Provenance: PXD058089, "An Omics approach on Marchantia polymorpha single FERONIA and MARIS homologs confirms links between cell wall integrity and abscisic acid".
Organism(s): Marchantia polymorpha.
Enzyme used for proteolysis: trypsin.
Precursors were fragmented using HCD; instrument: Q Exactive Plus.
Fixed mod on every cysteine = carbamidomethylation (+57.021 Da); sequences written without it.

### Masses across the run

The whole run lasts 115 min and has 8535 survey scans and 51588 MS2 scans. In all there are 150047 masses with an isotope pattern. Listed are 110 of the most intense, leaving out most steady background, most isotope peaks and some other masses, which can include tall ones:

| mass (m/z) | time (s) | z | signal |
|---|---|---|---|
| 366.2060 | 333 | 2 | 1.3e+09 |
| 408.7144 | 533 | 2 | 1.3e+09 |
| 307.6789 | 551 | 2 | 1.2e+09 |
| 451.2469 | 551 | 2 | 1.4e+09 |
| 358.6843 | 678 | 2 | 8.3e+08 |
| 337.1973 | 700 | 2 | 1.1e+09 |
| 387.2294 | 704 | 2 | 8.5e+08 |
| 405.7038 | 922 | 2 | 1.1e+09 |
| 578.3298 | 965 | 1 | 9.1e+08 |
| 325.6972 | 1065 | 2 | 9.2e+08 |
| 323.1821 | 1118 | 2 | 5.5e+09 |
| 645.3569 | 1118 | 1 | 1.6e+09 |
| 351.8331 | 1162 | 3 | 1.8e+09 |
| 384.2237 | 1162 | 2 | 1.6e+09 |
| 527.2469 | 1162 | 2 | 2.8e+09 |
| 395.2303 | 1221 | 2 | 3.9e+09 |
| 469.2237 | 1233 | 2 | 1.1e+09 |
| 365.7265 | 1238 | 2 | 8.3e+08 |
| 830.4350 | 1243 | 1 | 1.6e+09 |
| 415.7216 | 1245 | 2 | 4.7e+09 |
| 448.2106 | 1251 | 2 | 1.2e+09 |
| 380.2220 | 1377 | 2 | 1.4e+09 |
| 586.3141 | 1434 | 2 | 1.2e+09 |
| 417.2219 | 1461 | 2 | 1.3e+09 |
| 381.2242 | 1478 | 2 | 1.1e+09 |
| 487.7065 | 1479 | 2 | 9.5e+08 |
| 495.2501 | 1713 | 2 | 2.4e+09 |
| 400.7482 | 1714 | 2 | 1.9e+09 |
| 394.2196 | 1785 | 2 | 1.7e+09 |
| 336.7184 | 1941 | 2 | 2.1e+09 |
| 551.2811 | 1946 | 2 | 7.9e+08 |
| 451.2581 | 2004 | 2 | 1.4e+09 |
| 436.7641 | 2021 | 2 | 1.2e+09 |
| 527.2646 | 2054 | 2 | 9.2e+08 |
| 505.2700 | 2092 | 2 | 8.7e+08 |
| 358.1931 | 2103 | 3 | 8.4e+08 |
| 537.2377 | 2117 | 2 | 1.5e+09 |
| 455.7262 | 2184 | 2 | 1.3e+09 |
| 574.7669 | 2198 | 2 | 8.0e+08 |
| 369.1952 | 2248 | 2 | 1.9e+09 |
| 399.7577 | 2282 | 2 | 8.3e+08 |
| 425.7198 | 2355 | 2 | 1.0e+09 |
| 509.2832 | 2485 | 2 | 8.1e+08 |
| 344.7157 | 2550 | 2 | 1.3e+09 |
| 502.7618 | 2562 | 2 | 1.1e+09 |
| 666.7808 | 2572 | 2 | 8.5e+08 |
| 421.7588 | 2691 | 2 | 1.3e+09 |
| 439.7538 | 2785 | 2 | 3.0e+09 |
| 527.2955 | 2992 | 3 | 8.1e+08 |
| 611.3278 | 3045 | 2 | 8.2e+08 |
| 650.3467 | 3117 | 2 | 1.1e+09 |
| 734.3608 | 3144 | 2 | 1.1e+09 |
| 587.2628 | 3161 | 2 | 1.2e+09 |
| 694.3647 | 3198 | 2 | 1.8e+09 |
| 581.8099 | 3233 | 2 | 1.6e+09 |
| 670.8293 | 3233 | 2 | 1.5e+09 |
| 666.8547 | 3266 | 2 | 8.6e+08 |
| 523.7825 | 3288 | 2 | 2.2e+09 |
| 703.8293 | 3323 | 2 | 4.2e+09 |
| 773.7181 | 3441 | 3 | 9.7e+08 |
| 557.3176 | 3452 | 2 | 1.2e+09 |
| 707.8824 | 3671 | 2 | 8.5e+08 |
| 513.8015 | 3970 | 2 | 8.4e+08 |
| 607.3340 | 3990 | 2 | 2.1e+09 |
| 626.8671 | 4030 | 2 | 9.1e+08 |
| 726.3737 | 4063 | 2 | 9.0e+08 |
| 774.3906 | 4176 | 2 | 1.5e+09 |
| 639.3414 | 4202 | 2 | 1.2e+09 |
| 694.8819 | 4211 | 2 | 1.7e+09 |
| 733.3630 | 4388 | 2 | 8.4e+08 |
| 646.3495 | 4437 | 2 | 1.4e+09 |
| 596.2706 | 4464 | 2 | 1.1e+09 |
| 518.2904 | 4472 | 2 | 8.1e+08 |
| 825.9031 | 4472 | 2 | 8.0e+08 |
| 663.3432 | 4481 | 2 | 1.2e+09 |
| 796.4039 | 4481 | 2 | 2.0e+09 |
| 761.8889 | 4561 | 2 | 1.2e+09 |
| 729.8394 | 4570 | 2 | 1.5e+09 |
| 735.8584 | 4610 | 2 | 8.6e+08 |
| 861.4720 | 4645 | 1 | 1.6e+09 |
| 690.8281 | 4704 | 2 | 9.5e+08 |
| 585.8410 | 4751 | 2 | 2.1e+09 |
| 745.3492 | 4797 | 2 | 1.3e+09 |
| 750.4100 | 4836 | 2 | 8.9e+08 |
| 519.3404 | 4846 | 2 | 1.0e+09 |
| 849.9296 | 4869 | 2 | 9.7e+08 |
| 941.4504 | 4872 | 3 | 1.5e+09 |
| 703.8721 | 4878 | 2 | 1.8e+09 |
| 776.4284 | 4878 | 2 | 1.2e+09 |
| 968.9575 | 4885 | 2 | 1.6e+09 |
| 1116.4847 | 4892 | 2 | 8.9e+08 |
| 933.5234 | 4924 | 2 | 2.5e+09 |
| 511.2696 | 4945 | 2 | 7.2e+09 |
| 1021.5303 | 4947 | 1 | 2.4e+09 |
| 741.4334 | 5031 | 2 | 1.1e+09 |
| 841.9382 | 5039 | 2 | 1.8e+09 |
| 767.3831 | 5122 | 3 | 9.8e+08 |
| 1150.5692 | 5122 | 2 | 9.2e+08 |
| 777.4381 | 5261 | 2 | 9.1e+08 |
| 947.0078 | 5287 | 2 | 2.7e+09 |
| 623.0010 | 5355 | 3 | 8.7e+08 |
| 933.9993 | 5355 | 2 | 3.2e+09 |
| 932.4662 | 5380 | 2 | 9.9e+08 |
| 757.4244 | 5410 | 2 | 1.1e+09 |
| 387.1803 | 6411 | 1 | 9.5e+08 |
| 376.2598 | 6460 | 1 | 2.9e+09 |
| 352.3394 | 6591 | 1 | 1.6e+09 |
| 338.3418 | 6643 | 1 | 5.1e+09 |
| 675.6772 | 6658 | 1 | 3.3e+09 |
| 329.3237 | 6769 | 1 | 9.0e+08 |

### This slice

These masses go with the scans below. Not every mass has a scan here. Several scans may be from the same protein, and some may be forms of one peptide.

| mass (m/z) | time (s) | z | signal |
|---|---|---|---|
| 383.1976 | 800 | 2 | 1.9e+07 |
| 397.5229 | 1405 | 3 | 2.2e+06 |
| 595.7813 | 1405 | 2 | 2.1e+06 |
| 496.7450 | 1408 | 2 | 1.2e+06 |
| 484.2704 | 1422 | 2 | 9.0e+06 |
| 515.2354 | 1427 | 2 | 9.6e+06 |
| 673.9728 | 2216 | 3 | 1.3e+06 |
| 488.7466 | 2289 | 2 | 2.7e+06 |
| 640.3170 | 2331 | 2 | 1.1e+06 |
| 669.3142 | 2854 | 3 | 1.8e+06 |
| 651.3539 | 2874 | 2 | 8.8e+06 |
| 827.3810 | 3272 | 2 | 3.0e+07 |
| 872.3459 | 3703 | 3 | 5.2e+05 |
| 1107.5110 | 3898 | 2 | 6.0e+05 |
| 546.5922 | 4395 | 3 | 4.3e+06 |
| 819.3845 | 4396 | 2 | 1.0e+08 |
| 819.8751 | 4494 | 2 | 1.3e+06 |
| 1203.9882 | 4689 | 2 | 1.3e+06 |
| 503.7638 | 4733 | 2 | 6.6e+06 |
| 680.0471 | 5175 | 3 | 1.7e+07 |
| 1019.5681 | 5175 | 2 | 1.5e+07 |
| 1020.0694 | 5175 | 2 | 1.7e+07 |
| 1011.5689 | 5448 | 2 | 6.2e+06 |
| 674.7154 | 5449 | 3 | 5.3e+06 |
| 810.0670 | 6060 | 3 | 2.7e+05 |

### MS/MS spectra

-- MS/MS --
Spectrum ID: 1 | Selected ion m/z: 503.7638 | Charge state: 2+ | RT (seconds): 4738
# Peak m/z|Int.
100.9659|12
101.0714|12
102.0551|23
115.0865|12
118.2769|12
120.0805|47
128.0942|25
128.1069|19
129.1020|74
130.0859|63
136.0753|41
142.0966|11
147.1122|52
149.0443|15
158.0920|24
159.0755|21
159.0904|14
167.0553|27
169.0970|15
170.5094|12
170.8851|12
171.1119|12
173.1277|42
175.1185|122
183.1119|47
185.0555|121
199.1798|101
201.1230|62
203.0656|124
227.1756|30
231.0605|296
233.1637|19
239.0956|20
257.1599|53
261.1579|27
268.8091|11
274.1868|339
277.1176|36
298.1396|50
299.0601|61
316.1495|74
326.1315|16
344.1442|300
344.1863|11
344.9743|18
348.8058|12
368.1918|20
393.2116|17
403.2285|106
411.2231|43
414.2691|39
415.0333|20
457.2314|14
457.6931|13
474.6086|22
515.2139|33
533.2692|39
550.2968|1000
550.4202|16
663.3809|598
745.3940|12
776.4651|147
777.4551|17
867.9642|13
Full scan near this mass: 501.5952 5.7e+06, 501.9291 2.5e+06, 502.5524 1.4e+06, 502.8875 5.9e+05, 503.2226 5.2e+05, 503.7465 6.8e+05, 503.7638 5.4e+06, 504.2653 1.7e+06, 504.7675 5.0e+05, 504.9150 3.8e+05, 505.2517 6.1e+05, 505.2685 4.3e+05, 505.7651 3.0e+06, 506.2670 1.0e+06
Fragment matches: y1 +R = 175.1185, y2 +V = 274.1868, y3 +E = 403.2285, y4 +F = 550.2968, y5 +I = 663.3809, y6 +L = 776.4651, b2 +DD = 231.0605, b3 +L = 344.1442, b4 +I = 457.2314, y1-NH3 = 158.0920, y2-NH3 = 257.1599, y4-NH3 = 533.2692, b3-H2O = 326.1315, a2 = 203.0656, a3 = 316.1495, internal LI-CO = 199.1798, internal LI = 227.1756, internal IF-CO = 233.1637, internal IF = 261.1579, internal FE = 277.1176, Imm-E = 102.0551, Imm-F = 120.0805
Likeliest peptide: DDLIFEVR, probability 99%
From: Large ribosomal subunit protein bL9c (AXG93_1593s1320, A0A176WNJ8)

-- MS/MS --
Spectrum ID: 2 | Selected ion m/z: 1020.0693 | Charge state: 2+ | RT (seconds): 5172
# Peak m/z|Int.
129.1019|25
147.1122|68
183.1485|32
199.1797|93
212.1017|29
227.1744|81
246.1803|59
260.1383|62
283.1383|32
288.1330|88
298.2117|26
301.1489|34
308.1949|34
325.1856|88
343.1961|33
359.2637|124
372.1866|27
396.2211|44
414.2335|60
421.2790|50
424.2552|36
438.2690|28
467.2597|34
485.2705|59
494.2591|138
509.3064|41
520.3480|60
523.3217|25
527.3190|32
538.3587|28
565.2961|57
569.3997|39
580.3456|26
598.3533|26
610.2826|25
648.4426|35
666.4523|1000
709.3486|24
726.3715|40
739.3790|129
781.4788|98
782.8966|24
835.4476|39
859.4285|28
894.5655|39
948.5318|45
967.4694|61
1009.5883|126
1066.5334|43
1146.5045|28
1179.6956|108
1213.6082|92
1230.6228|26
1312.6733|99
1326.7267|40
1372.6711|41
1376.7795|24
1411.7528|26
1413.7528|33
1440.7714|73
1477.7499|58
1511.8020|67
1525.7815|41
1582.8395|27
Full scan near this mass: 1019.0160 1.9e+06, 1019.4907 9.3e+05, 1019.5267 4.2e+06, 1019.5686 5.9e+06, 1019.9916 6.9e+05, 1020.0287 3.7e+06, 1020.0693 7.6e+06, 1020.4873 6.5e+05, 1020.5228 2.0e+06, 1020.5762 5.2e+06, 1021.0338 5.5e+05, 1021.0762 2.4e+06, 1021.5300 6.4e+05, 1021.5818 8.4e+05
Fragment matches: y1 +K = 147.1122, y2 +V = 246.1803, y3 +L = 359.2637, y5 +PI = 569.3997, y6 +P = 666.4523, y7 +D = 781.4788, y8 +I = 894.5655, y9 +D = 1009.5883, y11 +GI = 1179.6956, y12 +M[Oxidation] = 1326.7267, y13 +N = 1440.7714, y14 +A = 1511.8020, y15 +A = 1582.8395, b2 +II = 227.1744, b3 +A = 298.2117, b6 +GTA = 527.3190, b7 +A = 598.3533, b9 +NM[Oxidation] = 859.4285, b14 = 1372.6711, y1-H2O = 129.1019, y13-CH4SO = 1376.7795, b5-H2O = 438.2690, b6-H2O = 509.3064, b7-H2O = 580.3456, a2 = 199.1797, internal AGTA = 301.1489, internal PPI = 308.1949, internal IAGT = 343.1961, internal PPIL = 421.2790, internal PPILV = 520.3480
Likeliest peptide: IIAGTAANM[Oxidation]GIDIDPPILVK isolated at M+1, probability 99%
From: Large ribosomal subunit protein uL11c (AXG93_2035s1510, A0A176VQ30)

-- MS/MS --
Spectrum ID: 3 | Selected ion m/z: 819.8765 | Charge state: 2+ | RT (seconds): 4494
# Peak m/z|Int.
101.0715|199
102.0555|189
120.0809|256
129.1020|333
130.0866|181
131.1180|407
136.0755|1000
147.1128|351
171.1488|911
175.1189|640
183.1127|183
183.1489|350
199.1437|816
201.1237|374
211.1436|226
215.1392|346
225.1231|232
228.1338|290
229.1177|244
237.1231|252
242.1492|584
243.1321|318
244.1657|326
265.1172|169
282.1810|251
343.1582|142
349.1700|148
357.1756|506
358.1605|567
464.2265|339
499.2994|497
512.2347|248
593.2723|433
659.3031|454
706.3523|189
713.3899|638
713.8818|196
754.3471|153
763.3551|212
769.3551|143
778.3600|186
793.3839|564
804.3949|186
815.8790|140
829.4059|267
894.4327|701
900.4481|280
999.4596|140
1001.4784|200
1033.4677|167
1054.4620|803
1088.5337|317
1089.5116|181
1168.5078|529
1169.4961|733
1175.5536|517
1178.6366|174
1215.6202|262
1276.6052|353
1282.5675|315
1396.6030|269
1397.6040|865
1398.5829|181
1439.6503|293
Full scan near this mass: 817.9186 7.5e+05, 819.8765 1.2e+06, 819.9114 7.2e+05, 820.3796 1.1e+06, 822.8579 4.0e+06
Fragment matches: y1 +R = 175.1189, y4 +SAM = 464.2265, y5 +E = 593.2723, y6 +I = 706.3523, y7 +S = 793.3839, y8 +T = 894.4327, y9 +C = 1054.4620, y10 +N[Deamidated] = 1169.4961, y11 +L = 1282.5675, y12 +D = 1397.6040, b2 +LQ = 242.1492, b3 +D = 357.1756, b2-NH3 = 225.1231, Imm-Q = 101.0715, Imm-E = 102.0555
Likeliest peptide: LQDLN[Deamidated]CTSIESAMR, probability 95%
From: Large ribosomal subunit protein uL11c (AXG93_2035s1510, A0A176VQ30)

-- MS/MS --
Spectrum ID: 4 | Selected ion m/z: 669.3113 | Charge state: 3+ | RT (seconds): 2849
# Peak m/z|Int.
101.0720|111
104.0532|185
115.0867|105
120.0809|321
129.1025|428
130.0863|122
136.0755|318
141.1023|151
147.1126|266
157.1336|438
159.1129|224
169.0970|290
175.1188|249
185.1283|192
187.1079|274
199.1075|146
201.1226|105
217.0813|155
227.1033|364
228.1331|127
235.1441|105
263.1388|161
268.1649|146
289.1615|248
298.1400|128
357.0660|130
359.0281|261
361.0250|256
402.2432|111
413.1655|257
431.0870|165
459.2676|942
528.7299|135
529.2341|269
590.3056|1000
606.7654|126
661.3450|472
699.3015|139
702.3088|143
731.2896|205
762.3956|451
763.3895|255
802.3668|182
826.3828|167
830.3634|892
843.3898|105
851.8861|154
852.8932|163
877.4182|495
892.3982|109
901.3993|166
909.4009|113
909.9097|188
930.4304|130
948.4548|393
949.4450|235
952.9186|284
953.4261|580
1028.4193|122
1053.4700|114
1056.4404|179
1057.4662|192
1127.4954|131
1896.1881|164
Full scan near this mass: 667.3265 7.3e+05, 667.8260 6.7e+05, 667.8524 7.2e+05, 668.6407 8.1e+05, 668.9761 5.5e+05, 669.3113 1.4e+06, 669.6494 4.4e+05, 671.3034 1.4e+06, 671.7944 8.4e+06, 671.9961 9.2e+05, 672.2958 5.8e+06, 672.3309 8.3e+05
Fragment matches: y1 +R = 175.1188, y3 +GG = 289.1615, y4 +L = 402.2432, y5 +G = 459.2676, y6 +M = 590.3056, y7 +A = 661.3450, y8 +T = 762.3956, y9 +D = 877.4182, y10 +A = 948.4548, y16²⁺ = 851.8861, y17²⁺ +D = 909.4009, y18²⁺ +S = 952.9186, b2 +VS = 187.1079, b6 = 702.3088, b7 +Q = 830.3634, b9²⁺ +PE = 528.7299, b10 +A = 1127.4954, y10-H2O = 930.4304, y16-NH3²⁺ = 843.3898, b2-H2O = 169.0970, b4-H2O = 413.1655, b13-NH3²⁺ = 699.3015, a2 = 159.1129, a7 = 802.3668, internal PE-CO = 199.1075, internal DT = 217.0813, internal PE = 227.1033, internal GLG = 228.1331, internal PEA = 298.1400, internal ERDQ = 529.2341, Imm-Q = 101.0720, Imm-M = 104.0532, y17²⁺ 13C = 909.9097, y18²⁺ 13C = 953.4261
Likeliest peptide: VSDERDQPEADTAMGLGGR isolated at M+2, probability 99%
From: RRM domain-containing protein (AXG93_2528s1480, A0A176WR57)

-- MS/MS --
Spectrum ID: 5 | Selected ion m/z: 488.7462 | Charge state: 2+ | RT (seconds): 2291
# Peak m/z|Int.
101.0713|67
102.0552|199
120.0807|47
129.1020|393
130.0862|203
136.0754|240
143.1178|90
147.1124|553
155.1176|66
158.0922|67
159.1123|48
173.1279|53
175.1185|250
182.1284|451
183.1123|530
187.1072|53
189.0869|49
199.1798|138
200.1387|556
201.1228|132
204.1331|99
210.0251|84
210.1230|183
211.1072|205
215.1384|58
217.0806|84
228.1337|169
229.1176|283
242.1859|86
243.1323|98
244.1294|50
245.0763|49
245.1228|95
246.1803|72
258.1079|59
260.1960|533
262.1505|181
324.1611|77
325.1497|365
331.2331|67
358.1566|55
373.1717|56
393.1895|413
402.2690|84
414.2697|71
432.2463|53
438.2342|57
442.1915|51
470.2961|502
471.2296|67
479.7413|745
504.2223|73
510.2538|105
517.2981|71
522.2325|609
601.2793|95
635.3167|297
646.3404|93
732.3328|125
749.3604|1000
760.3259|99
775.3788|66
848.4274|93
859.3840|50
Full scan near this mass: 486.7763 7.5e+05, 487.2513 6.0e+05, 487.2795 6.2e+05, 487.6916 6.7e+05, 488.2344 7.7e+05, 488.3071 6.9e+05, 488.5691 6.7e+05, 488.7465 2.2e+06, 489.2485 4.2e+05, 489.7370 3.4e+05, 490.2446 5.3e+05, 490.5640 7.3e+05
Fragment matches: y1 +R = 175.1185, y2 +S = 262.1505, y3 +M = 393.1895, y4 +E = 522.2325, y5 +L = 635.3167, y6 +N = 749.3604, y7 +V = 848.4274, b2 +QV = 228.1337, y1-NH3 = 158.0922, y2-NH3 = 245.1228, y4-H2O = 504.2223, y6-NH3 = 732.3328, b2-H2O = 210.1230, b2-NH3 = 211.1072, b3-NH3 = 325.1497, b4-NH3 = 438.2342, a1 = 101.0713, a2 = 200.1387, precursor-H2O²⁺ = 479.7413, internal LE-CO = 215.1384, internal LE = 243.1323, Imm-E = 102.0552
Likeliest peptide: QVNLEMSR, probability 99%
From: RRM domain-containing protein (AXG93_2528s1480, A0A176WR57)

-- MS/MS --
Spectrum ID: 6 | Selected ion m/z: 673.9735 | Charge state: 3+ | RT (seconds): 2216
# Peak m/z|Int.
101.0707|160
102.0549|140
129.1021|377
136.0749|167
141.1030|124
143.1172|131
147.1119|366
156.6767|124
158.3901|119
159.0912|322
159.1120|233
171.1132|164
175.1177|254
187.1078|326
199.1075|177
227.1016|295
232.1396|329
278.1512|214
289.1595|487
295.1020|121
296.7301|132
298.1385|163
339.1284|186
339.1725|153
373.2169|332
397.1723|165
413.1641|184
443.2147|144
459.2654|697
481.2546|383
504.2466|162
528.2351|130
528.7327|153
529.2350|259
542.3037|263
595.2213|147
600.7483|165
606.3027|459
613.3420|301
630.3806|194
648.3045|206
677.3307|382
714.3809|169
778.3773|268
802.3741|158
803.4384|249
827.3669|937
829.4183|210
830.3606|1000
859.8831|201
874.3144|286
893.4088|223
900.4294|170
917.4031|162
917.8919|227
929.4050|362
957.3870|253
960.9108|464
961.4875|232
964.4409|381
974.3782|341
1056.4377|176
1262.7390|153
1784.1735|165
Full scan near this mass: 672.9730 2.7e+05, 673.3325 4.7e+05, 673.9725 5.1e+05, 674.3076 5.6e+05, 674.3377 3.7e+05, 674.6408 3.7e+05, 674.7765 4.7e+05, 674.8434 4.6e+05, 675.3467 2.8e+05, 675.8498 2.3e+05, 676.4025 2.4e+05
Fragment matches: y1 +R = 175.1177, y2 +G = 232.1396, y3 +G = 289.1595, y5 +GL = 459.2654, y6 +M[Oxidation] = 606.3027, y7 +A = 677.3307, y7²⁺ = 339.1725, y8 +T = 778.3773, y9 +D = 893.4088, y10 +A = 964.4409, y16²⁺ = 859.8831, y17²⁺ +D = 917.4031, y18²⁺ +S = 960.9108, b2 +VS = 187.1078, b7 = 830.3606, b9 +PE = 1056.4377, b9²⁺ = 528.7327, y6-CH4SO = 542.3037, y7-CH4SO = 613.3420, y8-CH4SO = 714.3809, b4-H2O = 413.1641, a2 = 159.1120, internal PEA = 298.1385, internal ERDQ = 529.2350, Imm-Q = 101.0707, Imm-E = 102.0549
Likeliest peptide: VSDERDQPEADTAM[Oxidation]GLGGR, probability 99%
From: RRM domain-containing protein (AXG93_2528s1480, A0A176WR57)

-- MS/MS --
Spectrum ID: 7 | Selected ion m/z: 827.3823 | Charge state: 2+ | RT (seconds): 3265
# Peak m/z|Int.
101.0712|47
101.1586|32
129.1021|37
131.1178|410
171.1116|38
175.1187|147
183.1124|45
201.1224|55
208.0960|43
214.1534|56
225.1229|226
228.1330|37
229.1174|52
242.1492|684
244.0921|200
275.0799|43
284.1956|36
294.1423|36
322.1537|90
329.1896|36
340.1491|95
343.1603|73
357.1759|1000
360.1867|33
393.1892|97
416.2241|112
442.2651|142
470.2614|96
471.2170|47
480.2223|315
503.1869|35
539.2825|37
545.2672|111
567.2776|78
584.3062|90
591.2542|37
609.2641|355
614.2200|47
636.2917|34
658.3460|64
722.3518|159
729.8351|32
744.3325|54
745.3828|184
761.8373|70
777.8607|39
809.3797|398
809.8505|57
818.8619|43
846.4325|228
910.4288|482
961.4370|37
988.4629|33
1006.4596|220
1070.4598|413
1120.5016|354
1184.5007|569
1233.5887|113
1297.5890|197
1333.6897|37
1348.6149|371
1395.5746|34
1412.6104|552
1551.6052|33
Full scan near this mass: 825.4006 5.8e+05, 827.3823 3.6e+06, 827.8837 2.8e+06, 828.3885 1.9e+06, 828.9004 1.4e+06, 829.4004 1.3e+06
Compared with scan 3, the neutral mass is about 15.01 Da heavier. Shared peaks include scan 3's b2, b3 and y1. Moved by the same mass: that scan's y10 to 1184.5007, y11 to 1297.5890, y12 to 1412.6104.
Fragment matches: y1 +R = 175.1187, y2 +M[Oxidation] = 322.1537, y3 +A = 393.1892, y4 +S = 480.2223, y5 +E = 609.2641, y6 +I = 722.3518, y7 +S = 809.3797, y8 +T = 910.4288, y9 +C = 1070.4598, y10 +N = 1184.5007, y11 +L = 1297.5890, y12 +D = 1412.6104, b2 +LQ = 242.1492, b3 +D = 357.1759, b4 +L = 470.2614, b5 +N = 584.3062, b6 +C = 744.3325, y3-CH4SO = 329.1896, y4-CH4SO = 416.2241, y5-CH4SO = 545.2672, y5-H2O = 591.2542, y6-CH4SO = 658.3460, y7-CH4SO = 745.3828, y8-CH4SO = 846.4325, y9-CH4SO = 1006.4596, y10-CH4SO = 1120.5016, y11-CH4SO = 1233.5887, y12-CH4SO = 1348.6149, y12-NH3 = 1395.5746, y13-H2O²⁺ = 761.8373, b2-NH3 = 225.1229, b3-NH3 = 340.1491, b5-NH3 = 567.2776, a2 = 214.1534, a4 = 442.2651, precursor-NH3²⁺ = 818.8619, internal SI-H2O = 183.1124, internal SI = 201.1224, internal LN = 228.1330, internal DL = 229.1174, internal QD = 244.0921, internal NC = 275.0799, internal DLN = 343.1603, internal QDLN = 471.2170, internal DLNC = 503.1869, Imm-Q = 101.0712
Likeliest peptide: LQDLNCTSIESAM[Oxidation]R, probability 99%
From: Large ribosomal subunit protein uL11c (AXG93_2035s1510, A0A176VQ30)

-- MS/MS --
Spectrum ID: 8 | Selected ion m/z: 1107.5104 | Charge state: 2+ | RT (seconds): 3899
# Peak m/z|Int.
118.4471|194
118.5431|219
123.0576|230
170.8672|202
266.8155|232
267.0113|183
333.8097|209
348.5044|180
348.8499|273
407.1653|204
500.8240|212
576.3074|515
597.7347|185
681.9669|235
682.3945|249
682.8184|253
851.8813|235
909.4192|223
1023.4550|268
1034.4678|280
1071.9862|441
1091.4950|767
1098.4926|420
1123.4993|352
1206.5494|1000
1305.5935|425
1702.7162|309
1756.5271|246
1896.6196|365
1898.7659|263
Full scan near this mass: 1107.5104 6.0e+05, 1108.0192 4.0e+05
Fragment matches: y6 = 576.3074, y11 = 1034.4678, y12 +G = 1091.4950, y13 +N[Deamidated] = 1206.5494, y14 +V = 1305.5935, y18²⁺ = 851.8813, y23²⁺ = 1023.4550, y24²⁺ +P = 1071.9862, b11 = 909.4192, b13 +VN[Deamidated] = 1123.4993, precursor-H2O²⁺ = 1098.4926
Likeliest peptide: APGAGTGPGGWVN[Deamidated]GGATNDSGGLSR, probability 90%
From: RRM domain-containing protein (AXG93_2528s1480, A0A176WR57)

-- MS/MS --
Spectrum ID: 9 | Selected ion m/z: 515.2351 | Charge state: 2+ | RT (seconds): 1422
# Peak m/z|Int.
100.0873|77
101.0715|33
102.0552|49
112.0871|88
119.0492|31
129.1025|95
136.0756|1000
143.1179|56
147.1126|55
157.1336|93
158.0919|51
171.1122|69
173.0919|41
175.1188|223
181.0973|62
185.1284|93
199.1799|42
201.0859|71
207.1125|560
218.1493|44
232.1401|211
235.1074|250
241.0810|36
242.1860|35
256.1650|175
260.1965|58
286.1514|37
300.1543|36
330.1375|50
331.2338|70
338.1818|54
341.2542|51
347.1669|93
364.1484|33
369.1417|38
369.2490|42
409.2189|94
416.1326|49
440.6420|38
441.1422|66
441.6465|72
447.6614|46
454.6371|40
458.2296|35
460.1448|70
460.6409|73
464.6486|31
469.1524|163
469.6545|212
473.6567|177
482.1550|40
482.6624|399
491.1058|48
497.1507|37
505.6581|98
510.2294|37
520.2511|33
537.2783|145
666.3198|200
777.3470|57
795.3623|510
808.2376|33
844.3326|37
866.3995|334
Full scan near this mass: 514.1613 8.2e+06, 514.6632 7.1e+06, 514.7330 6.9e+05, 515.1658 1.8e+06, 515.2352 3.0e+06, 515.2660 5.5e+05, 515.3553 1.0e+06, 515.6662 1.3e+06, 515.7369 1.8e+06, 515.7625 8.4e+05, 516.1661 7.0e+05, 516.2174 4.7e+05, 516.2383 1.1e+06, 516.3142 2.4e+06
Fragment matches: y1 +R = 175.1188, y2 +Y = 338.1818, y3 +A = 409.2189, y4 +Q = 537.2783, y5 +E = 666.3198, y6 +E = 795.3623, y7 +A = 866.3995, b2 +YA = 235.1074, b3 +E = 364.1484, y1-NH3 = 158.0919, y4-NH3 = 520.2511, y6-H2O = 777.3470, a2 = 207.1125, internal AE-CO = 173.0919, internal AE = 201.0859, Imm-Q = 101.0715, Imm-E = 102.0552, Imm-R-NH3 = 112.0871, Imm-Y = 136.0756
Likeliest peptide: YAEEQAYR, probability 99%
From: RRM domain-containing protein (AXG93_2528s1480, A0A176WR57)

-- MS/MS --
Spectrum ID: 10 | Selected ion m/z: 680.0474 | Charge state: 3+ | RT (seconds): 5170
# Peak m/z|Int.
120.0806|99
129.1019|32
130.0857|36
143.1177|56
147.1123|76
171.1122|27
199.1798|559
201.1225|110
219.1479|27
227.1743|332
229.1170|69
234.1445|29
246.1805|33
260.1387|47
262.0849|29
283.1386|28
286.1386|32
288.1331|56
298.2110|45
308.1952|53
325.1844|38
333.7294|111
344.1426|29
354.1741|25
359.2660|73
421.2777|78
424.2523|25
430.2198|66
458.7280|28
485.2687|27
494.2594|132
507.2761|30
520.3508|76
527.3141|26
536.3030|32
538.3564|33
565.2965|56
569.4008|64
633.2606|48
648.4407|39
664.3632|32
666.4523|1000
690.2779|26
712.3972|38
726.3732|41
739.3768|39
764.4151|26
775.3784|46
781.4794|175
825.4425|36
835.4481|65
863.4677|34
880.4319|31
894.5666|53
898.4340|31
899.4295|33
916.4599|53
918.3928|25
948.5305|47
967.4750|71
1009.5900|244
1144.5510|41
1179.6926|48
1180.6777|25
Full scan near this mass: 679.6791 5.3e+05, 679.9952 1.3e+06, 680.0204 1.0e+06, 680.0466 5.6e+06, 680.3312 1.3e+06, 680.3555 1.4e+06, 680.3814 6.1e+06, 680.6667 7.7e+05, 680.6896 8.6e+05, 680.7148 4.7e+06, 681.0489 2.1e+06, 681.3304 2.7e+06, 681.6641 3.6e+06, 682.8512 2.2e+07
Fragment matches: y1 +K = 147.1123, y2 +V = 246.1805, y3 +L = 359.2660, y5 +PI = 569.4008, y6 +P = 666.4523, y6²⁺ = 333.7294, y7 +D = 781.4794, y8 +I = 894.5666, y9 +D = 1009.5900, y11 +GI = 1179.6926, b2 +II = 227.1743, b3 +A = 298.2110, b6 +GTA = 527.3141, b8 +AN = 712.3972, b10 +M[Oxidation]G = 916.4599, y1-H2O = 129.1019, y1-NH3 = 130.0857, b10-H2O = 898.4340, b10-NH3 = 899.4295, a2 = 199.1798, internal GI-CO = 143.1177, internal GI = 171.1122, internal ID-CO = 201.1225, internal ID = 229.1170, internal NM[Oxidation] = 262.0849, internal GID = 286.1386, internal PPI = 308.1952, internal DID = 344.1426, internal PPIL = 421.2777, internal PPILV = 520.3508
Likeliest peptide: IIAGTAANM[Oxidation]GIDIDPPILVK, probability 99%
From: Large ribosomal subunit protein uL11c (AXG93_2035s1510, A0A176VQ30)

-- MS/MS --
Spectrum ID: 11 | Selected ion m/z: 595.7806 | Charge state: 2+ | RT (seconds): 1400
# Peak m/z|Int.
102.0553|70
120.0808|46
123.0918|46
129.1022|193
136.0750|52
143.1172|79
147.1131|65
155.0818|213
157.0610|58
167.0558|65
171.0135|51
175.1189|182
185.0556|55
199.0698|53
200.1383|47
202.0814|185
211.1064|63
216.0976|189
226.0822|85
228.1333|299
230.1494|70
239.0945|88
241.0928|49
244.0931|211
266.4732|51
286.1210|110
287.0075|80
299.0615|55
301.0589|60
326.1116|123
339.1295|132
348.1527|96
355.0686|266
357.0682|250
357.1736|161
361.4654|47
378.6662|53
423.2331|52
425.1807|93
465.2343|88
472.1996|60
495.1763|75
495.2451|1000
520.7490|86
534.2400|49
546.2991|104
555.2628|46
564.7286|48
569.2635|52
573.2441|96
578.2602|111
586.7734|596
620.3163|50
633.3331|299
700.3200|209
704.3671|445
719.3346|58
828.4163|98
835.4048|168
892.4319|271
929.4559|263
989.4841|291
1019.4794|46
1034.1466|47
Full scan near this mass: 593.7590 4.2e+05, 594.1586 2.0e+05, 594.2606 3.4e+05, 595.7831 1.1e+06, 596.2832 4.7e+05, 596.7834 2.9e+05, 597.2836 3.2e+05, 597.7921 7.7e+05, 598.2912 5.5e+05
Fragment matches: y1 +R = 175.1189, y6 = 546.2991, y7 +S = 633.3331, y8 +A = 704.3671, y9 +M = 835.4048, y10 +G = 892.4319, y11 +P = 989.4841, y11²⁺ = 495.2451, b2 +SN = 202.0814, b2-NH3 = 185.0556, b4-NH3 = 339.1295, precursor-H2O²⁺ = 586.7734, internal PG = 155.0818, internal ASG = 216.0976, internal GVA = 228.1333, internal PGM = 286.1210
Likeliest peptide: SNPGMASGSGVAR, probability 95%
From: Uncharacterized protein (Mp_1g06630, A0AAF6AM96)

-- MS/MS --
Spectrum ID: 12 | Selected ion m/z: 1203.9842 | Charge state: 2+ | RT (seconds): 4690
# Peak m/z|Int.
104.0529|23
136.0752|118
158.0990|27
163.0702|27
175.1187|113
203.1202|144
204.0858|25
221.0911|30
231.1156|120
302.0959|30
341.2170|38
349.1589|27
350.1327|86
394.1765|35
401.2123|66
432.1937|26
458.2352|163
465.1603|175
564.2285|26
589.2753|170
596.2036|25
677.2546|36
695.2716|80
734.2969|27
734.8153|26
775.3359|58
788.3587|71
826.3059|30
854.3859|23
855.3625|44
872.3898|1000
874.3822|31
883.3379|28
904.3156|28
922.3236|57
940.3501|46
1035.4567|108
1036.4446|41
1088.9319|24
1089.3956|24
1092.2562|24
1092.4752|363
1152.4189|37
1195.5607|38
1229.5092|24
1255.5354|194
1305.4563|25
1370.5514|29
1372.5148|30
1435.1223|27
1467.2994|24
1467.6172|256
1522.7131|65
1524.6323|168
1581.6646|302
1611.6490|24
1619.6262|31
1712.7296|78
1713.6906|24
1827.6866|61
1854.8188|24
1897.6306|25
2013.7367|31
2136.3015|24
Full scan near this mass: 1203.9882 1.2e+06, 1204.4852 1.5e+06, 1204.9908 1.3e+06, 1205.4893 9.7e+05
Fragment matches: y1 +R = 175.1187, y3 +PE = 401.2123, y4 +G = 458.2352, y5 +M = 589.2753, y7 +GE = 775.3359, y8 +P = 872.3898, y9 +Y = 1035.4567, y10 +G = 1092.4752, y11 +Y = 1255.5354, y12 +D = 1370.5514, y13 +P = 1467.6172, y14 +G = 1524.6323, y15 +G = 1581.6646, y20²⁺ = 1088.9319, b2 +MV = 231.1156, b3 +Y = 394.1765, b6 +GED = 695.2716, b7 +M = 826.3059, b8 +G = 883.3379, b9 +G = 940.3501, b11 +PD = 1152.4189, b13 +YG = 1372.5148, y8-H2O = 854.3859, y8-NH3 = 855.3625, b6-H2O = 677.2546, a2 = 203.1202, internal YG = 221.0911, internal GED = 302.0959, internal YGE = 350.1327, internal YGED = 465.1603, Imm-M = 104.0529, Imm-Y = 136.0752
Likeliest peptide: MVYGEDMGGPDYGYPGEMGPER, probability 99%
From: RRM domain-containing protein (AXG93_2528s1480, A0A176WR57)

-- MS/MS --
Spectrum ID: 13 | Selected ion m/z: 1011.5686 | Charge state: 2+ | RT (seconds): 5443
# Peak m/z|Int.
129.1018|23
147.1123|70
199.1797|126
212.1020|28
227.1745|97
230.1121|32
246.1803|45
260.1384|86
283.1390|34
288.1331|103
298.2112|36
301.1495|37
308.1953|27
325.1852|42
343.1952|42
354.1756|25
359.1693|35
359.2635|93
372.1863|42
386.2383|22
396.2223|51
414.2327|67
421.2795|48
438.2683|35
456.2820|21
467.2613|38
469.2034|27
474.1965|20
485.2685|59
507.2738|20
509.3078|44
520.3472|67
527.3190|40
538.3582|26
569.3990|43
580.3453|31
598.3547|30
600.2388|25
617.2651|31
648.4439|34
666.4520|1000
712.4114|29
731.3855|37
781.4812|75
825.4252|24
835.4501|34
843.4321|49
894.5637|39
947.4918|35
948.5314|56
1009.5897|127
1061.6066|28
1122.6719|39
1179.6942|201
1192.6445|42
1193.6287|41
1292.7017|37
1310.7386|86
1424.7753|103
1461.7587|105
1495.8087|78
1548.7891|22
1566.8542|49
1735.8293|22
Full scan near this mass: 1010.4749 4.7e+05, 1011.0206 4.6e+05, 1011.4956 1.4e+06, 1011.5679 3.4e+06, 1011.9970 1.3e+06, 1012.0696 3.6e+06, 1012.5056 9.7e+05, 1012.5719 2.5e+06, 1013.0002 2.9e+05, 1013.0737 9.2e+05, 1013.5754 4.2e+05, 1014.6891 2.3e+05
Compared with scan 10, this peptide measures about 16.00 Da lighter. Recurring here: scan 10's y2, y3, y5, y6, y7, y8, y9 and y11.
Fragment matches: y1 +K = 147.1123, y2 +V = 246.1803, y3 +L = 359.2635, y5 +PI = 569.3990, y6 +P = 666.4520, y7 +D = 781.4812, y8 +I = 894.5637, y9 +D = 1009.5897, y10 +I = 1122.6719, y11 +G = 1179.6942, y12 +M = 1310.7386, y13 +N = 1424.7753, y14 +A = 1495.8087, y15 +A = 1566.8542, b2 +II = 227.1745, b3 +A = 298.2112, b5 +GT = 456.2820, b6 +A = 527.3190, b7 +A = 598.3547, b9 +NM = 843.4321, y1-H2O = 129.1018, b5-H2O = 438.2683, b6-H2O = 509.3078, b7-H2O = 580.3453, b9-H2O = 825.4252, a2 = 199.1797, internal AGT-H2O = 212.1020, internal AGT = 230.1121, internal AGTA = 301.1495, internal PPI = 308.1953, internal IAGT = 343.1952, internal PPIL = 421.2795, internal PPILV = 520.3472
Likeliest peptide: IIAGTAANMGIDIDPPILVK, probability 99%
From: Large ribosomal subunit protein uL11c (AXG93_2035s1510, A0A176VQ30)

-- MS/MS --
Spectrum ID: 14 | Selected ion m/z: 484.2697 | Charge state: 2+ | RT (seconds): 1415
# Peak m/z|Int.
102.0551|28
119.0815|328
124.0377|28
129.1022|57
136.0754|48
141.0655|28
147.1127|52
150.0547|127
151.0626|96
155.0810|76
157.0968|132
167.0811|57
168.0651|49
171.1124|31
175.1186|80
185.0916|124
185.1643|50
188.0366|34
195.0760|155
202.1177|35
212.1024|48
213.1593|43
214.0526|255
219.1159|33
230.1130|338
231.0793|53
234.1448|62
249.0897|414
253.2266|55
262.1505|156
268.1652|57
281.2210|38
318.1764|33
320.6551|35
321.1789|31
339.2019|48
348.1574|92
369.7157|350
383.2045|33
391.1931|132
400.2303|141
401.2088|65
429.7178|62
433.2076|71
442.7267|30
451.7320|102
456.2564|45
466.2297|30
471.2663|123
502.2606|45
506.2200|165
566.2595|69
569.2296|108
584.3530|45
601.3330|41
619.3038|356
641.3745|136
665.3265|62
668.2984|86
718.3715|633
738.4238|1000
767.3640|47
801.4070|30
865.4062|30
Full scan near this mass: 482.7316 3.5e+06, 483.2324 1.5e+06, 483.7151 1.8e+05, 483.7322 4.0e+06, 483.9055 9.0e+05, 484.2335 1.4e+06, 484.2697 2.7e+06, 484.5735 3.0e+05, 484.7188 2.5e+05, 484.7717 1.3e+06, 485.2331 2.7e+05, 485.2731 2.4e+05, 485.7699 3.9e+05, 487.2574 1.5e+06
Fragment matches: y1 +R = 175.1186, y4 +PGA = 400.2303, y5 +A = 471.2663, y6 +I = 584.3530, y7 +G = 641.3745, y8 +P = 738.4238, y8²⁺ = 369.7157, b2 +TQ = 230.1130, y4-NH3 = 383.2045, b2-H2O = 212.1024, a2 = 202.1177, internal PGI = 268.1652, internal PGIA = 339.2019
Likeliest peptide: TQPGIAPGAR, probability 99%
From: RRM domain-containing protein (AXG93_2528s1480, A0A176WR57)
Another precursor seems to contribute: TM[Oxidation]VLDESR, charge 2, m/z 483.73; its peaks: b2 = 249.0897, y2 = 262.1505, b3 = 348.1574, y3 = 391.1931, y4 = 506.2200, y5 = 619.3038, y6 = 718.3715, y7 = 865.4062

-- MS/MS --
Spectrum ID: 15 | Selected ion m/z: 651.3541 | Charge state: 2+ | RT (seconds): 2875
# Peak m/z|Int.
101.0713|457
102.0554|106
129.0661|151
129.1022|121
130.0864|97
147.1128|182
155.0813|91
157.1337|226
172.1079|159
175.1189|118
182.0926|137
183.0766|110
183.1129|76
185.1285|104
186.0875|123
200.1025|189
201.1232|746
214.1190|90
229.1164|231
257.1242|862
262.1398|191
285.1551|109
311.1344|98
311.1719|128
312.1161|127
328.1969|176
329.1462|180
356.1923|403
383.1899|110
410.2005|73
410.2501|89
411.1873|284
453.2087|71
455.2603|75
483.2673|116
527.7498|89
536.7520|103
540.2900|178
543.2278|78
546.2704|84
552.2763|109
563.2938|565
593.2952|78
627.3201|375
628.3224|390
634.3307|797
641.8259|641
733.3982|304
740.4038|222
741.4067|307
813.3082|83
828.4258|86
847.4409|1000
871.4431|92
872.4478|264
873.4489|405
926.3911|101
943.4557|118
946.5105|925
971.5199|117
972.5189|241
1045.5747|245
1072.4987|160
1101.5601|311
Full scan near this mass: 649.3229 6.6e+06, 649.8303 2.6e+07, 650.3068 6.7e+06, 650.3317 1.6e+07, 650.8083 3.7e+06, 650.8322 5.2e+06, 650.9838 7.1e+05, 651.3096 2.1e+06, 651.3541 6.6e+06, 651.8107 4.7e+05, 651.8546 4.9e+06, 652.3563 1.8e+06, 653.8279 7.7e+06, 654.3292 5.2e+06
Fragment matches: y1 +R = 175.1189, y5 = 563.2938, y6 +A = 634.3307, y7 +V = 733.3982, y8 +N = 847.4409, y9 +V = 946.5105, y10 +V = 1045.5747, b2 +AG = 129.0661, b3 +Q = 257.1242, b4 +V = 356.1923, b5 +V = 455.2603, y5-NH3 = 546.2704, b6-NH3 = 552.2763, a2 = 101.0713, a4 = 328.1969, internal PG = 155.0813, internal GQ = 186.0875, internal VN = 214.1190, internal GQV = 285.1551
Likeliest peptide: AGQVVNVAPGYAR, probability 99%
From: Large ribosomal subunit protein bL9c (AXG93_1593s1320, A0A176WNJ8)
Another precursor seems to contribute: QAEVMISGPGPGR, charge 2, m/z 649.83; its peaks: b2 = 200.1025, b3 = 329.1462, y5 = 483.2673, y6 = 540.2900, y7 = 627.3201, y8 = 740.4038, y9 = 871.4431

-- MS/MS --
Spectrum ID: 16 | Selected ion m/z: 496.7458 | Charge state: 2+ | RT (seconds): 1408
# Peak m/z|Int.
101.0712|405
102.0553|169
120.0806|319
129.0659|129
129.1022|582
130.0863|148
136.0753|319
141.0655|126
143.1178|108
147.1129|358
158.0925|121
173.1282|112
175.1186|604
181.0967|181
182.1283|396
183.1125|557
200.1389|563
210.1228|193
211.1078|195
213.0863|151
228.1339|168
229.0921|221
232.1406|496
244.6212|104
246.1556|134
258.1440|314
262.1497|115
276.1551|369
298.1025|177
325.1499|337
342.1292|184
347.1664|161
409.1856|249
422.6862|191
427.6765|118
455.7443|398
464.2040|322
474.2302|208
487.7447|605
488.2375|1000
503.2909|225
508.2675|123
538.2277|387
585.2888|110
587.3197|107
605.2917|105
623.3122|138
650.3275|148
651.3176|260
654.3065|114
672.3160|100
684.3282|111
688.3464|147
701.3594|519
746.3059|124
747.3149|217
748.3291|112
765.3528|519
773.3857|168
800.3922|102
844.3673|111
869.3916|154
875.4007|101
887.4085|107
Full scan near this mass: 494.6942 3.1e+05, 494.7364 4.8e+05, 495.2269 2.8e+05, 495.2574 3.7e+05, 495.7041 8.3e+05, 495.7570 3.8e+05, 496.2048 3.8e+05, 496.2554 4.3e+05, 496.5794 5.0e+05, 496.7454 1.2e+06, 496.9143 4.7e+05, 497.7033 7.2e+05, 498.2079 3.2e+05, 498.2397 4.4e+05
Compared with scan 5, the neutral mass is about 16.00 Da heavier. Recurring here: scan 5's b2, y1 and y2. Moved by the same mass: scan 5's y3 to 409.1856, y4 to 538.2277, y5 to 651.3176, y6 to 765.3528.
Fragment matches: y1 +R = 175.1186, y2 +S = 262.1497, y3 +M[Oxidation] = 409.1856, y4 +E = 538.2277, y5 +L = 651.3176, y6 +N = 765.3528, b2 +QV = 228.1339, y1-NH3 = 158.0925, y4-CH4SO = 474.2302, y6-CH4SO = 701.3594, y6-NH3 = 748.3291, b2-H2O = 210.1228, b2-NH3 = 211.1078, b3-NH3 = 325.1499, a1 = 101.0712, a2 = 200.1389, Imm-E = 102.0553
Likeliest peptide: QVNLEM[Oxidation]SR, probability 99%
From: RRM domain-containing protein (AXG93_2528s1480, A0A176WR57)

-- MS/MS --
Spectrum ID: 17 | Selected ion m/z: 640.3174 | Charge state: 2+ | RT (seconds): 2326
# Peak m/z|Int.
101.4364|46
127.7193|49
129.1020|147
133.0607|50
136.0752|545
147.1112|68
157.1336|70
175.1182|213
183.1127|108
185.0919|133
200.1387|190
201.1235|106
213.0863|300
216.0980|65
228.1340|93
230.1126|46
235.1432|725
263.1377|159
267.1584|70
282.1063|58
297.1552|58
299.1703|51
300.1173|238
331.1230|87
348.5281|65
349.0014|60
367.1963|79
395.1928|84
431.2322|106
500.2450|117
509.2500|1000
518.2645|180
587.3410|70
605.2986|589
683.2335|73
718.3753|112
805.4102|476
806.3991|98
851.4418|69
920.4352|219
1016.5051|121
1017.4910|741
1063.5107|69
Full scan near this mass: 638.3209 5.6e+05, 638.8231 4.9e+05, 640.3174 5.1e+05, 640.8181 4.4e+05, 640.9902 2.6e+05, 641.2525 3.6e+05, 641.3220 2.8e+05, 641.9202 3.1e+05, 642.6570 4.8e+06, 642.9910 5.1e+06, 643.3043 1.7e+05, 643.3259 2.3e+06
Fragment matches: y1 +R = 175.1182, y4 +GAQ = 431.2322, y5 +S = 518.2645, y6 +S = 605.2986, y7 +I = 718.3753, y8 +S = 805.4102, y9 +D = 920.4352, y10 +P = 1017.4910, y10²⁺ = 509.2500, b2 +YV = 263.1377, y10-H2O²⁺ = 500.2450, a2 = 235.1432, internal SI-H2O = 183.1127, internal PD-CO = 185.0919, internal SI = 201.1235, internal PD = 213.0863, internal SGA = 216.0980, internal PDS-H2O = 282.1063, internal PDS = 300.1173, Imm-Y = 136.0752
Likeliest peptide: YVPDSISSGAQR, probability 99%
From: Uncharacterized protein (AXG93_163s1350, A0A176VDN6)

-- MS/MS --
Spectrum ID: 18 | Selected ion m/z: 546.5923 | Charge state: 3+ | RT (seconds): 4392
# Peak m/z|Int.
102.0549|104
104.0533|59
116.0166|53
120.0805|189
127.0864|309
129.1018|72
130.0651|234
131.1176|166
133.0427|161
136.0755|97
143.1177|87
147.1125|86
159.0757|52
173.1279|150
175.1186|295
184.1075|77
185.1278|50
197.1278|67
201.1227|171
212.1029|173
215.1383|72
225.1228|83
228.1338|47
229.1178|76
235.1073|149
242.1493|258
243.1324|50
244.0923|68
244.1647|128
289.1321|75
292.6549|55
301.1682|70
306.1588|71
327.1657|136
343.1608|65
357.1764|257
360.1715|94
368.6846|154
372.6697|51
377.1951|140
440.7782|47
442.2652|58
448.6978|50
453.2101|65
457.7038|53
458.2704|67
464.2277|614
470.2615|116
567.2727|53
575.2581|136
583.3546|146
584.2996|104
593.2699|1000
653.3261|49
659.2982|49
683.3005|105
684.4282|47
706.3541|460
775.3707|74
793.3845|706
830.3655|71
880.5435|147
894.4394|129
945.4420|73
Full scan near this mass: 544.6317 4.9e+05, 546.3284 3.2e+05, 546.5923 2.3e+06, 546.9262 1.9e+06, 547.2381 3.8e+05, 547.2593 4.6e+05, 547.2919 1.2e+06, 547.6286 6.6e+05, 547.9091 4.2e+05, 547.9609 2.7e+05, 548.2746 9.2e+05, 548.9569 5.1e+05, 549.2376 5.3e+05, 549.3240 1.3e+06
Relative to scan 3, the neutral mass is about 0.98 Da lighter. Shared peaks include that scan's b2, b3, y1, y4, y5, y6, y7 and y8.
Fragment matches: y1 +R = 175.1186, y2 +M = 306.1588, y3 +A = 377.1951, y4 +S = 464.2277, y5 +E = 593.2699, y6 +I = 706.3541, y7 +S = 793.3845, y8 +T = 894.4394, b2 +LQ = 242.1493, b3 +D = 357.1764, b4 +L = 470.2615, b5 +N = 584.2996, y2-NH3 = 289.1321, y3-NH3 = 360.1715, y5-H2O = 575.2581, y7-H2O = 775.3707, b2-NH3 = 225.1228, b5-NH3 = 567.2727, a4 = 442.2652, internal SA = 159.0757, internal SI-CO = 173.1279, internal SI = 201.1227, internal IE-CO = 215.1383, internal LN = 228.1338, internal DL = 229.1178, internal IE = 243.1324, internal QD = 244.0923, internal DLN = 343.1608, Imm-E = 102.0549, Imm-M = 104.0533, Imm-C(cam) = 133.0427
Likeliest peptide: LQDLNCTSIESAMR, probability 99%
From: Large ribosomal subunit protein uL11c (AXG93_2035s1510, A0A176VQ30)

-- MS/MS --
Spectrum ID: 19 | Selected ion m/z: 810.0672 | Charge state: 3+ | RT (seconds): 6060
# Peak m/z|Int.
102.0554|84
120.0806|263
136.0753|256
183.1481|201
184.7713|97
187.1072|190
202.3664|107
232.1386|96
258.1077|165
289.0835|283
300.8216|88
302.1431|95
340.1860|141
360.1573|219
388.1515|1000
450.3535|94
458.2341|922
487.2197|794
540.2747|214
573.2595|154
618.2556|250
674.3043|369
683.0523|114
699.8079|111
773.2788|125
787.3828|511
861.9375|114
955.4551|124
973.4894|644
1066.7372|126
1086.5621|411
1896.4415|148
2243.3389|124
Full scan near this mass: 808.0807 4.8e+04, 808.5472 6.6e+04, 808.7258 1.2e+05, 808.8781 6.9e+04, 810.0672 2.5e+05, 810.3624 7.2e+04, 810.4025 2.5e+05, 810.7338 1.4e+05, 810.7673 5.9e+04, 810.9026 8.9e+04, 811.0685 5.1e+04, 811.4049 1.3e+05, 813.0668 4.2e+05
Fragment matches: y2 +GR = 232.1386, y4 +PE = 458.2341, y5 +D = 573.2595, y6 +T = 674.3043, y7 +L = 787.3828, y9 +SV = 973.4894, y10 +I = 1086.5621, b2 +[Acetyl]-MD = 289.0835, b3 +V = 388.1515, b4 +V = 487.2197, b5 +M = 618.2556, y16-NH3²⁺ = 861.9375, a3 = 360.1573, internal SV = 187.1072, internal PTNNI = 540.2747, Imm-E = 102.0554
Likeliest peptide: [Acetyl]-MDVVMANPTNNIISVLTDPEGR, probability 99%
From: NLE domain-containing protein (MARPO_0082s0085, A0A2R6WK73)

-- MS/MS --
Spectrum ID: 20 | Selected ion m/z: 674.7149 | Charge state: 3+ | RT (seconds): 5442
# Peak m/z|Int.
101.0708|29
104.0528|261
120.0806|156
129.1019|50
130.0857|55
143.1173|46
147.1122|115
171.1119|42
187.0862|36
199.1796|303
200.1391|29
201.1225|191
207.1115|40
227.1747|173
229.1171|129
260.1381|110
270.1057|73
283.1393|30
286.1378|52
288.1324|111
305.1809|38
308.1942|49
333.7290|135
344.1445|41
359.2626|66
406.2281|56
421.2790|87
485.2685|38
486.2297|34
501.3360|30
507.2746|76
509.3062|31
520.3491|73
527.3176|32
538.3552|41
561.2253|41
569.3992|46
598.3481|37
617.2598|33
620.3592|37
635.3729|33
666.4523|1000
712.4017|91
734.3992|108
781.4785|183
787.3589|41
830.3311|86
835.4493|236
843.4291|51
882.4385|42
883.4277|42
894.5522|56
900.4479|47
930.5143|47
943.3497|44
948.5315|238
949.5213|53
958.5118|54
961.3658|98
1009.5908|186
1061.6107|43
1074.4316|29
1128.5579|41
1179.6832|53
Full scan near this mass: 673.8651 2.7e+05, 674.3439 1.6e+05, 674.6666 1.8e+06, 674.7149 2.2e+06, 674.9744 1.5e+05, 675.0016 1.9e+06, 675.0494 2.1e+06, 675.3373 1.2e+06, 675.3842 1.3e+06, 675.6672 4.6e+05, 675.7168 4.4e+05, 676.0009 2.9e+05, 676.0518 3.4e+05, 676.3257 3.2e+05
The same neutral mass as scan 13, in a different charge state and at about the same time. Shared peaks include scan 13's y1, y3, y5, y6, y7, y8, y9 and y11.
Fragment matches: y1 +K = 147.1122, y3 +LV = 359.2626, y5 +PI = 569.3992, y6 +P = 666.4523, y6²⁺ = 333.7290, y7 +D = 781.4785, y8 +I = 894.5522, y9 +D = 1009.5908, y11 +GI = 1179.6832, b2 +II = 227.1747, b6 = 527.3176, b7 +A = 598.3481, b8 +N = 712.4017, b9 +M = 843.4291, b10 +G = 900.4479, b12 +ID = 1128.5579, y1-H2O = 129.1019, y1-NH3 = 130.0857, b6-H2O = 509.3062, b10-H2O = 882.4385, b10-NH3 = 883.4277, a2 = 199.1796, internal GI-CO = 143.1173, internal GI = 171.1119, internal ID-CO = 201.1225, internal ID = 229.1171, internal GID = 286.1378, internal PPI = 308.1942, internal DID = 344.1445, internal PPIL = 421.2790, internal PPILV = 520.3491, Imm-M = 104.0528
Likeliest peptide: IIAGTAANMGIDIDPPILVK, probability 99%
From: Large ribosomal subunit protein uL11c (AXG93_2035s1510, A0A176VQ30)

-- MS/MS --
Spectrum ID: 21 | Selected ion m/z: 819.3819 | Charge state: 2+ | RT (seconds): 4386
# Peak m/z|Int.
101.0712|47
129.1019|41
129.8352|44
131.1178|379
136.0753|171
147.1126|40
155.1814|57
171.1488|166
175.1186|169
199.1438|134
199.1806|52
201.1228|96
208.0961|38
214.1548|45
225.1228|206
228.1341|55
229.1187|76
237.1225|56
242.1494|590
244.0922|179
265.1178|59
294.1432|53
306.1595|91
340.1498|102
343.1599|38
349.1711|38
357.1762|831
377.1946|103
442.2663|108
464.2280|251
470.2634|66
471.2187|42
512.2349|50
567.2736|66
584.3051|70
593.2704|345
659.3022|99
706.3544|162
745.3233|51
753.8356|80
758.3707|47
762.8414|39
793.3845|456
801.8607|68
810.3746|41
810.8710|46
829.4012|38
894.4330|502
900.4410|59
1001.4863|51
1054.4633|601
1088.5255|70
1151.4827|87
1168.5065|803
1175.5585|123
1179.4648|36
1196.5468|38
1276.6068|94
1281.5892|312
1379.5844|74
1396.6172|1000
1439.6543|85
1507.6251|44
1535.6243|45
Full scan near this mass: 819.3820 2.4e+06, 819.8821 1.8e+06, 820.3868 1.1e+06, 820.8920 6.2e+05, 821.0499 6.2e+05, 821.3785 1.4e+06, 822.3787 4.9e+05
Same neutral mass as scan 18, at another charge and at about the same time. Recurring here: scan 18's y1, y2, y3, y4, y5, y6, y7 and y8.
Fragment matches: y1 +R = 175.1186, y2 +M = 306.1595, y3 +A = 377.1946, y4 +S = 464.2280, y5 +E = 593.2704, y6 +I = 706.3544, y7 +S = 793.3845, y8 +T = 894.4330, y9 +C = 1054.4633, y10 +N = 1168.5065, y11 +L = 1281.5892, y12 +D = 1396.6172, y13²⁺ +Q = 762.8414, b2 +LQ = 242.1494, b3 +D = 357.1762, b4 +L = 470.2634, b5 +N = 584.3051, y10-NH3 = 1151.4827, y12-NH3 = 1379.5844, y13-H2O²⁺ = 753.8356, b2-NH3 = 225.1228, b3-NH3 = 340.1498, b5-NH3 = 567.2736, a2 = 214.1548, a4 = 442.2663, precursor-H2O²⁺ = 810.3746, precursor-NH3²⁺ = 810.8710, internal SI = 201.1228, internal LN = 228.1341, internal DL = 229.1187, internal QD = 244.0922, internal DLN = 343.1599, internal QDLN = 471.2187, Imm-Q = 101.0712
Likeliest peptide: LQDLNCTSIESAMR, probability 99%
From: Large ribosomal subunit protein uL11c (AXG93_2035s1510, A0A176VQ30)
Another precursor seems to contribute: VVYTSSTAAVFYSDK, charge 2, m/z 819.41; its peaks: y1 = 147.1126, b2 = 199.1438, y3 = 349.1711, y4 = 512.2349, y5 = 659.3022, y6 = 758.3707, y8 = 900.4410, y9 = 1001.4863, y10 = 1088.5255, y11 = 1175.5585, y12 = 1276.6068

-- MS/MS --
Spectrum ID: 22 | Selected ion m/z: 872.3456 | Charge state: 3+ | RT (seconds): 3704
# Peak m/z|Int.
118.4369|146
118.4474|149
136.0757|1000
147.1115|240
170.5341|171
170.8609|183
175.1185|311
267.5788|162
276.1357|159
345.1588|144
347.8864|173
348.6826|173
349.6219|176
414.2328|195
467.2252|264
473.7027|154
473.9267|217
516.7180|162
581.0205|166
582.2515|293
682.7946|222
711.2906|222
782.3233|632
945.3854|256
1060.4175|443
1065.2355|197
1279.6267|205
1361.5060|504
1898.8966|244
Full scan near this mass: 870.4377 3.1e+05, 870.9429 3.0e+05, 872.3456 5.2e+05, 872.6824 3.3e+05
Fragment matches: y1 +R = 175.1185, y3 +YE = 467.2252, y4 +D = 582.2515, y5 +E = 711.2906, y6 +A = 782.3233, y7 +Y = 945.3854, y8 +D = 1060.4175, y11 +GDE = 1361.5060, b2 +FQ = 276.1357, Imm-Y = 136.0757
Likeliest peptide: FQNSGQNGAEGYGDEDYAEDYER isolated at M+1, probability 70%; else FQNSGQN[Deamidated]GAEGYGDEDYAEDYER, probability 15%; else another sequence or form, probability 15%
Deamidation and a 13C precursor both add about 1 Da.
From: RRM domain-containing protein (AXG93_2528s1480, A0A176WR57)

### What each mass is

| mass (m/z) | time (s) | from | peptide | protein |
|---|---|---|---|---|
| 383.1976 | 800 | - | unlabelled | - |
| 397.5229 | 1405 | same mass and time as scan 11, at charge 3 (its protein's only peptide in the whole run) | SNPGMASGSGVAR | Uncharacterized protein (A0AAF6AM96) (rests on one peptide) |
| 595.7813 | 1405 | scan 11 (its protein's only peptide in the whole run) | SNPGMASGSGVAR | Uncharacterized protein (A0AAF6AM96) (rests on one peptide) |
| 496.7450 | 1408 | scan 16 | QVNLEM[Oxidation]SR | RRM domain-containing protein (A0A176WR57) |
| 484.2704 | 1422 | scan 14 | TQPGIAPGAR | RRM domain-containing protein (A0A176WR57) |
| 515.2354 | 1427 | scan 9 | YAEEQAYR | RRM domain-containing protein (A0A176WR57) |
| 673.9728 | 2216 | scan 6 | VSDERDQPEADTAM[Oxidation]GLGGR | RRM domain-containing protein (A0A176WR57) |
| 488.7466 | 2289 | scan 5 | QVNLEMSR | RRM domain-containing protein (A0A176WR57) |
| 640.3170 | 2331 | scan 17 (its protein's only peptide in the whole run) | YVPDSISSGAQR | Uncharacterized protein (A0A176VDN6) (rests on one peptide) |
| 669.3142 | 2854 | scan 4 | VSDERDQPEADTAMGLGGR isolated at M+2 | RRM domain-containing protein (A0A176WR57) |
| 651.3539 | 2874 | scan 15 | AGQVVNVAPGYAR | Large ribosomal subunit protein bL9c (A0A176WNJ8) |
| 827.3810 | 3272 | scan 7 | LQDLNCTSIESAM[Oxidation]R | Large ribosomal subunit protein uL11c (A0A176VQ30) |
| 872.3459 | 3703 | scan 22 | FQNSGQNGAEGYGDEDYAEDYER isolated at M+1 (uncertain) | RRM domain-containing protein (A0A176WR57) |
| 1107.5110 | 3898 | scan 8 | APGAGTGPGGWVN[Deamidated]GGATNDSGGLSR | RRM domain-containing protein (A0A176WR57) |
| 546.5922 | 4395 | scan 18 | LQDLNCTSIESAMR | Large ribosomal subunit protein uL11c (A0A176VQ30) |
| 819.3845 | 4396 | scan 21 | LQDLNCTSIESAMR | Large ribosomal subunit protein uL11c (A0A176VQ30) |
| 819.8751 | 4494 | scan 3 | LQDLN[Deamidated]CTSIESAMR | Large ribosomal subunit protein uL11c (A0A176VQ30) |
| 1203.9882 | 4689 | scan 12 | MVYGEDMGGPDYGYPGEMGPER | RRM domain-containing protein (A0A176WR57) |
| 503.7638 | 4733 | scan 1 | DDLIFEVR | Large ribosomal subunit protein bL9c (A0A176WNJ8) |
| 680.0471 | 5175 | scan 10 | IIAGTAANM[Oxidation]GIDIDPPILVK | Large ribosomal subunit protein uL11c (A0A176VQ30) |
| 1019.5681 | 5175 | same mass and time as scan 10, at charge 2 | IIAGTAANM[Oxidation]GIDIDPPILVK | Large ribosomal subunit protein uL11c (A0A176VQ30) |
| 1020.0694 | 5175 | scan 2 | IIAGTAANM[Oxidation]GIDIDPPILVK isolated at M+1 | Large ribosomal subunit protein uL11c (A0A176VQ30) |
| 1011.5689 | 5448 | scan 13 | IIAGTAANMGIDIDPPILVK | Large ribosomal subunit protein uL11c (A0A176VQ30) |
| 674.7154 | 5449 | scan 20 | IIAGTAANMGIDIDPPILVK | Large ribosomal subunit protein uL11c (A0A176VQ30) |
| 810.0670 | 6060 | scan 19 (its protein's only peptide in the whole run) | [Acetyl]-MDVVMANPTNNIISVLTDPEGR | NLE domain-containing protein (A0A2R6WK73) (rests on one peptide) |

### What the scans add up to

- Scans 1 and 15: 2 peptides of Large ribosomal subunit protein bL9c (AXG93_1593s1320, A0A176WNJ8). These scans cover residues 259-271 and 353-360 of its 412 residues.
- Scans 2, 3, 7, 10, 13, 18, 20 and 21: 2 peptides of Large ribosomal subunit protein uL11c (AXG93_2035s1510, A0A176VQ30). These scans cover residues 191-224 of its 230 residues.
- Scans 4, 5, 6, 8, 9, 12, 14, 16 and 22: 7 peptides of RRM domain-containing protein (AXG93_2528s1480, A0A176WR57). These scans cover residues 70-92, 104-111, 114-123, 175-182, 199-217, 254-278 and 654-675 of its 793 residues.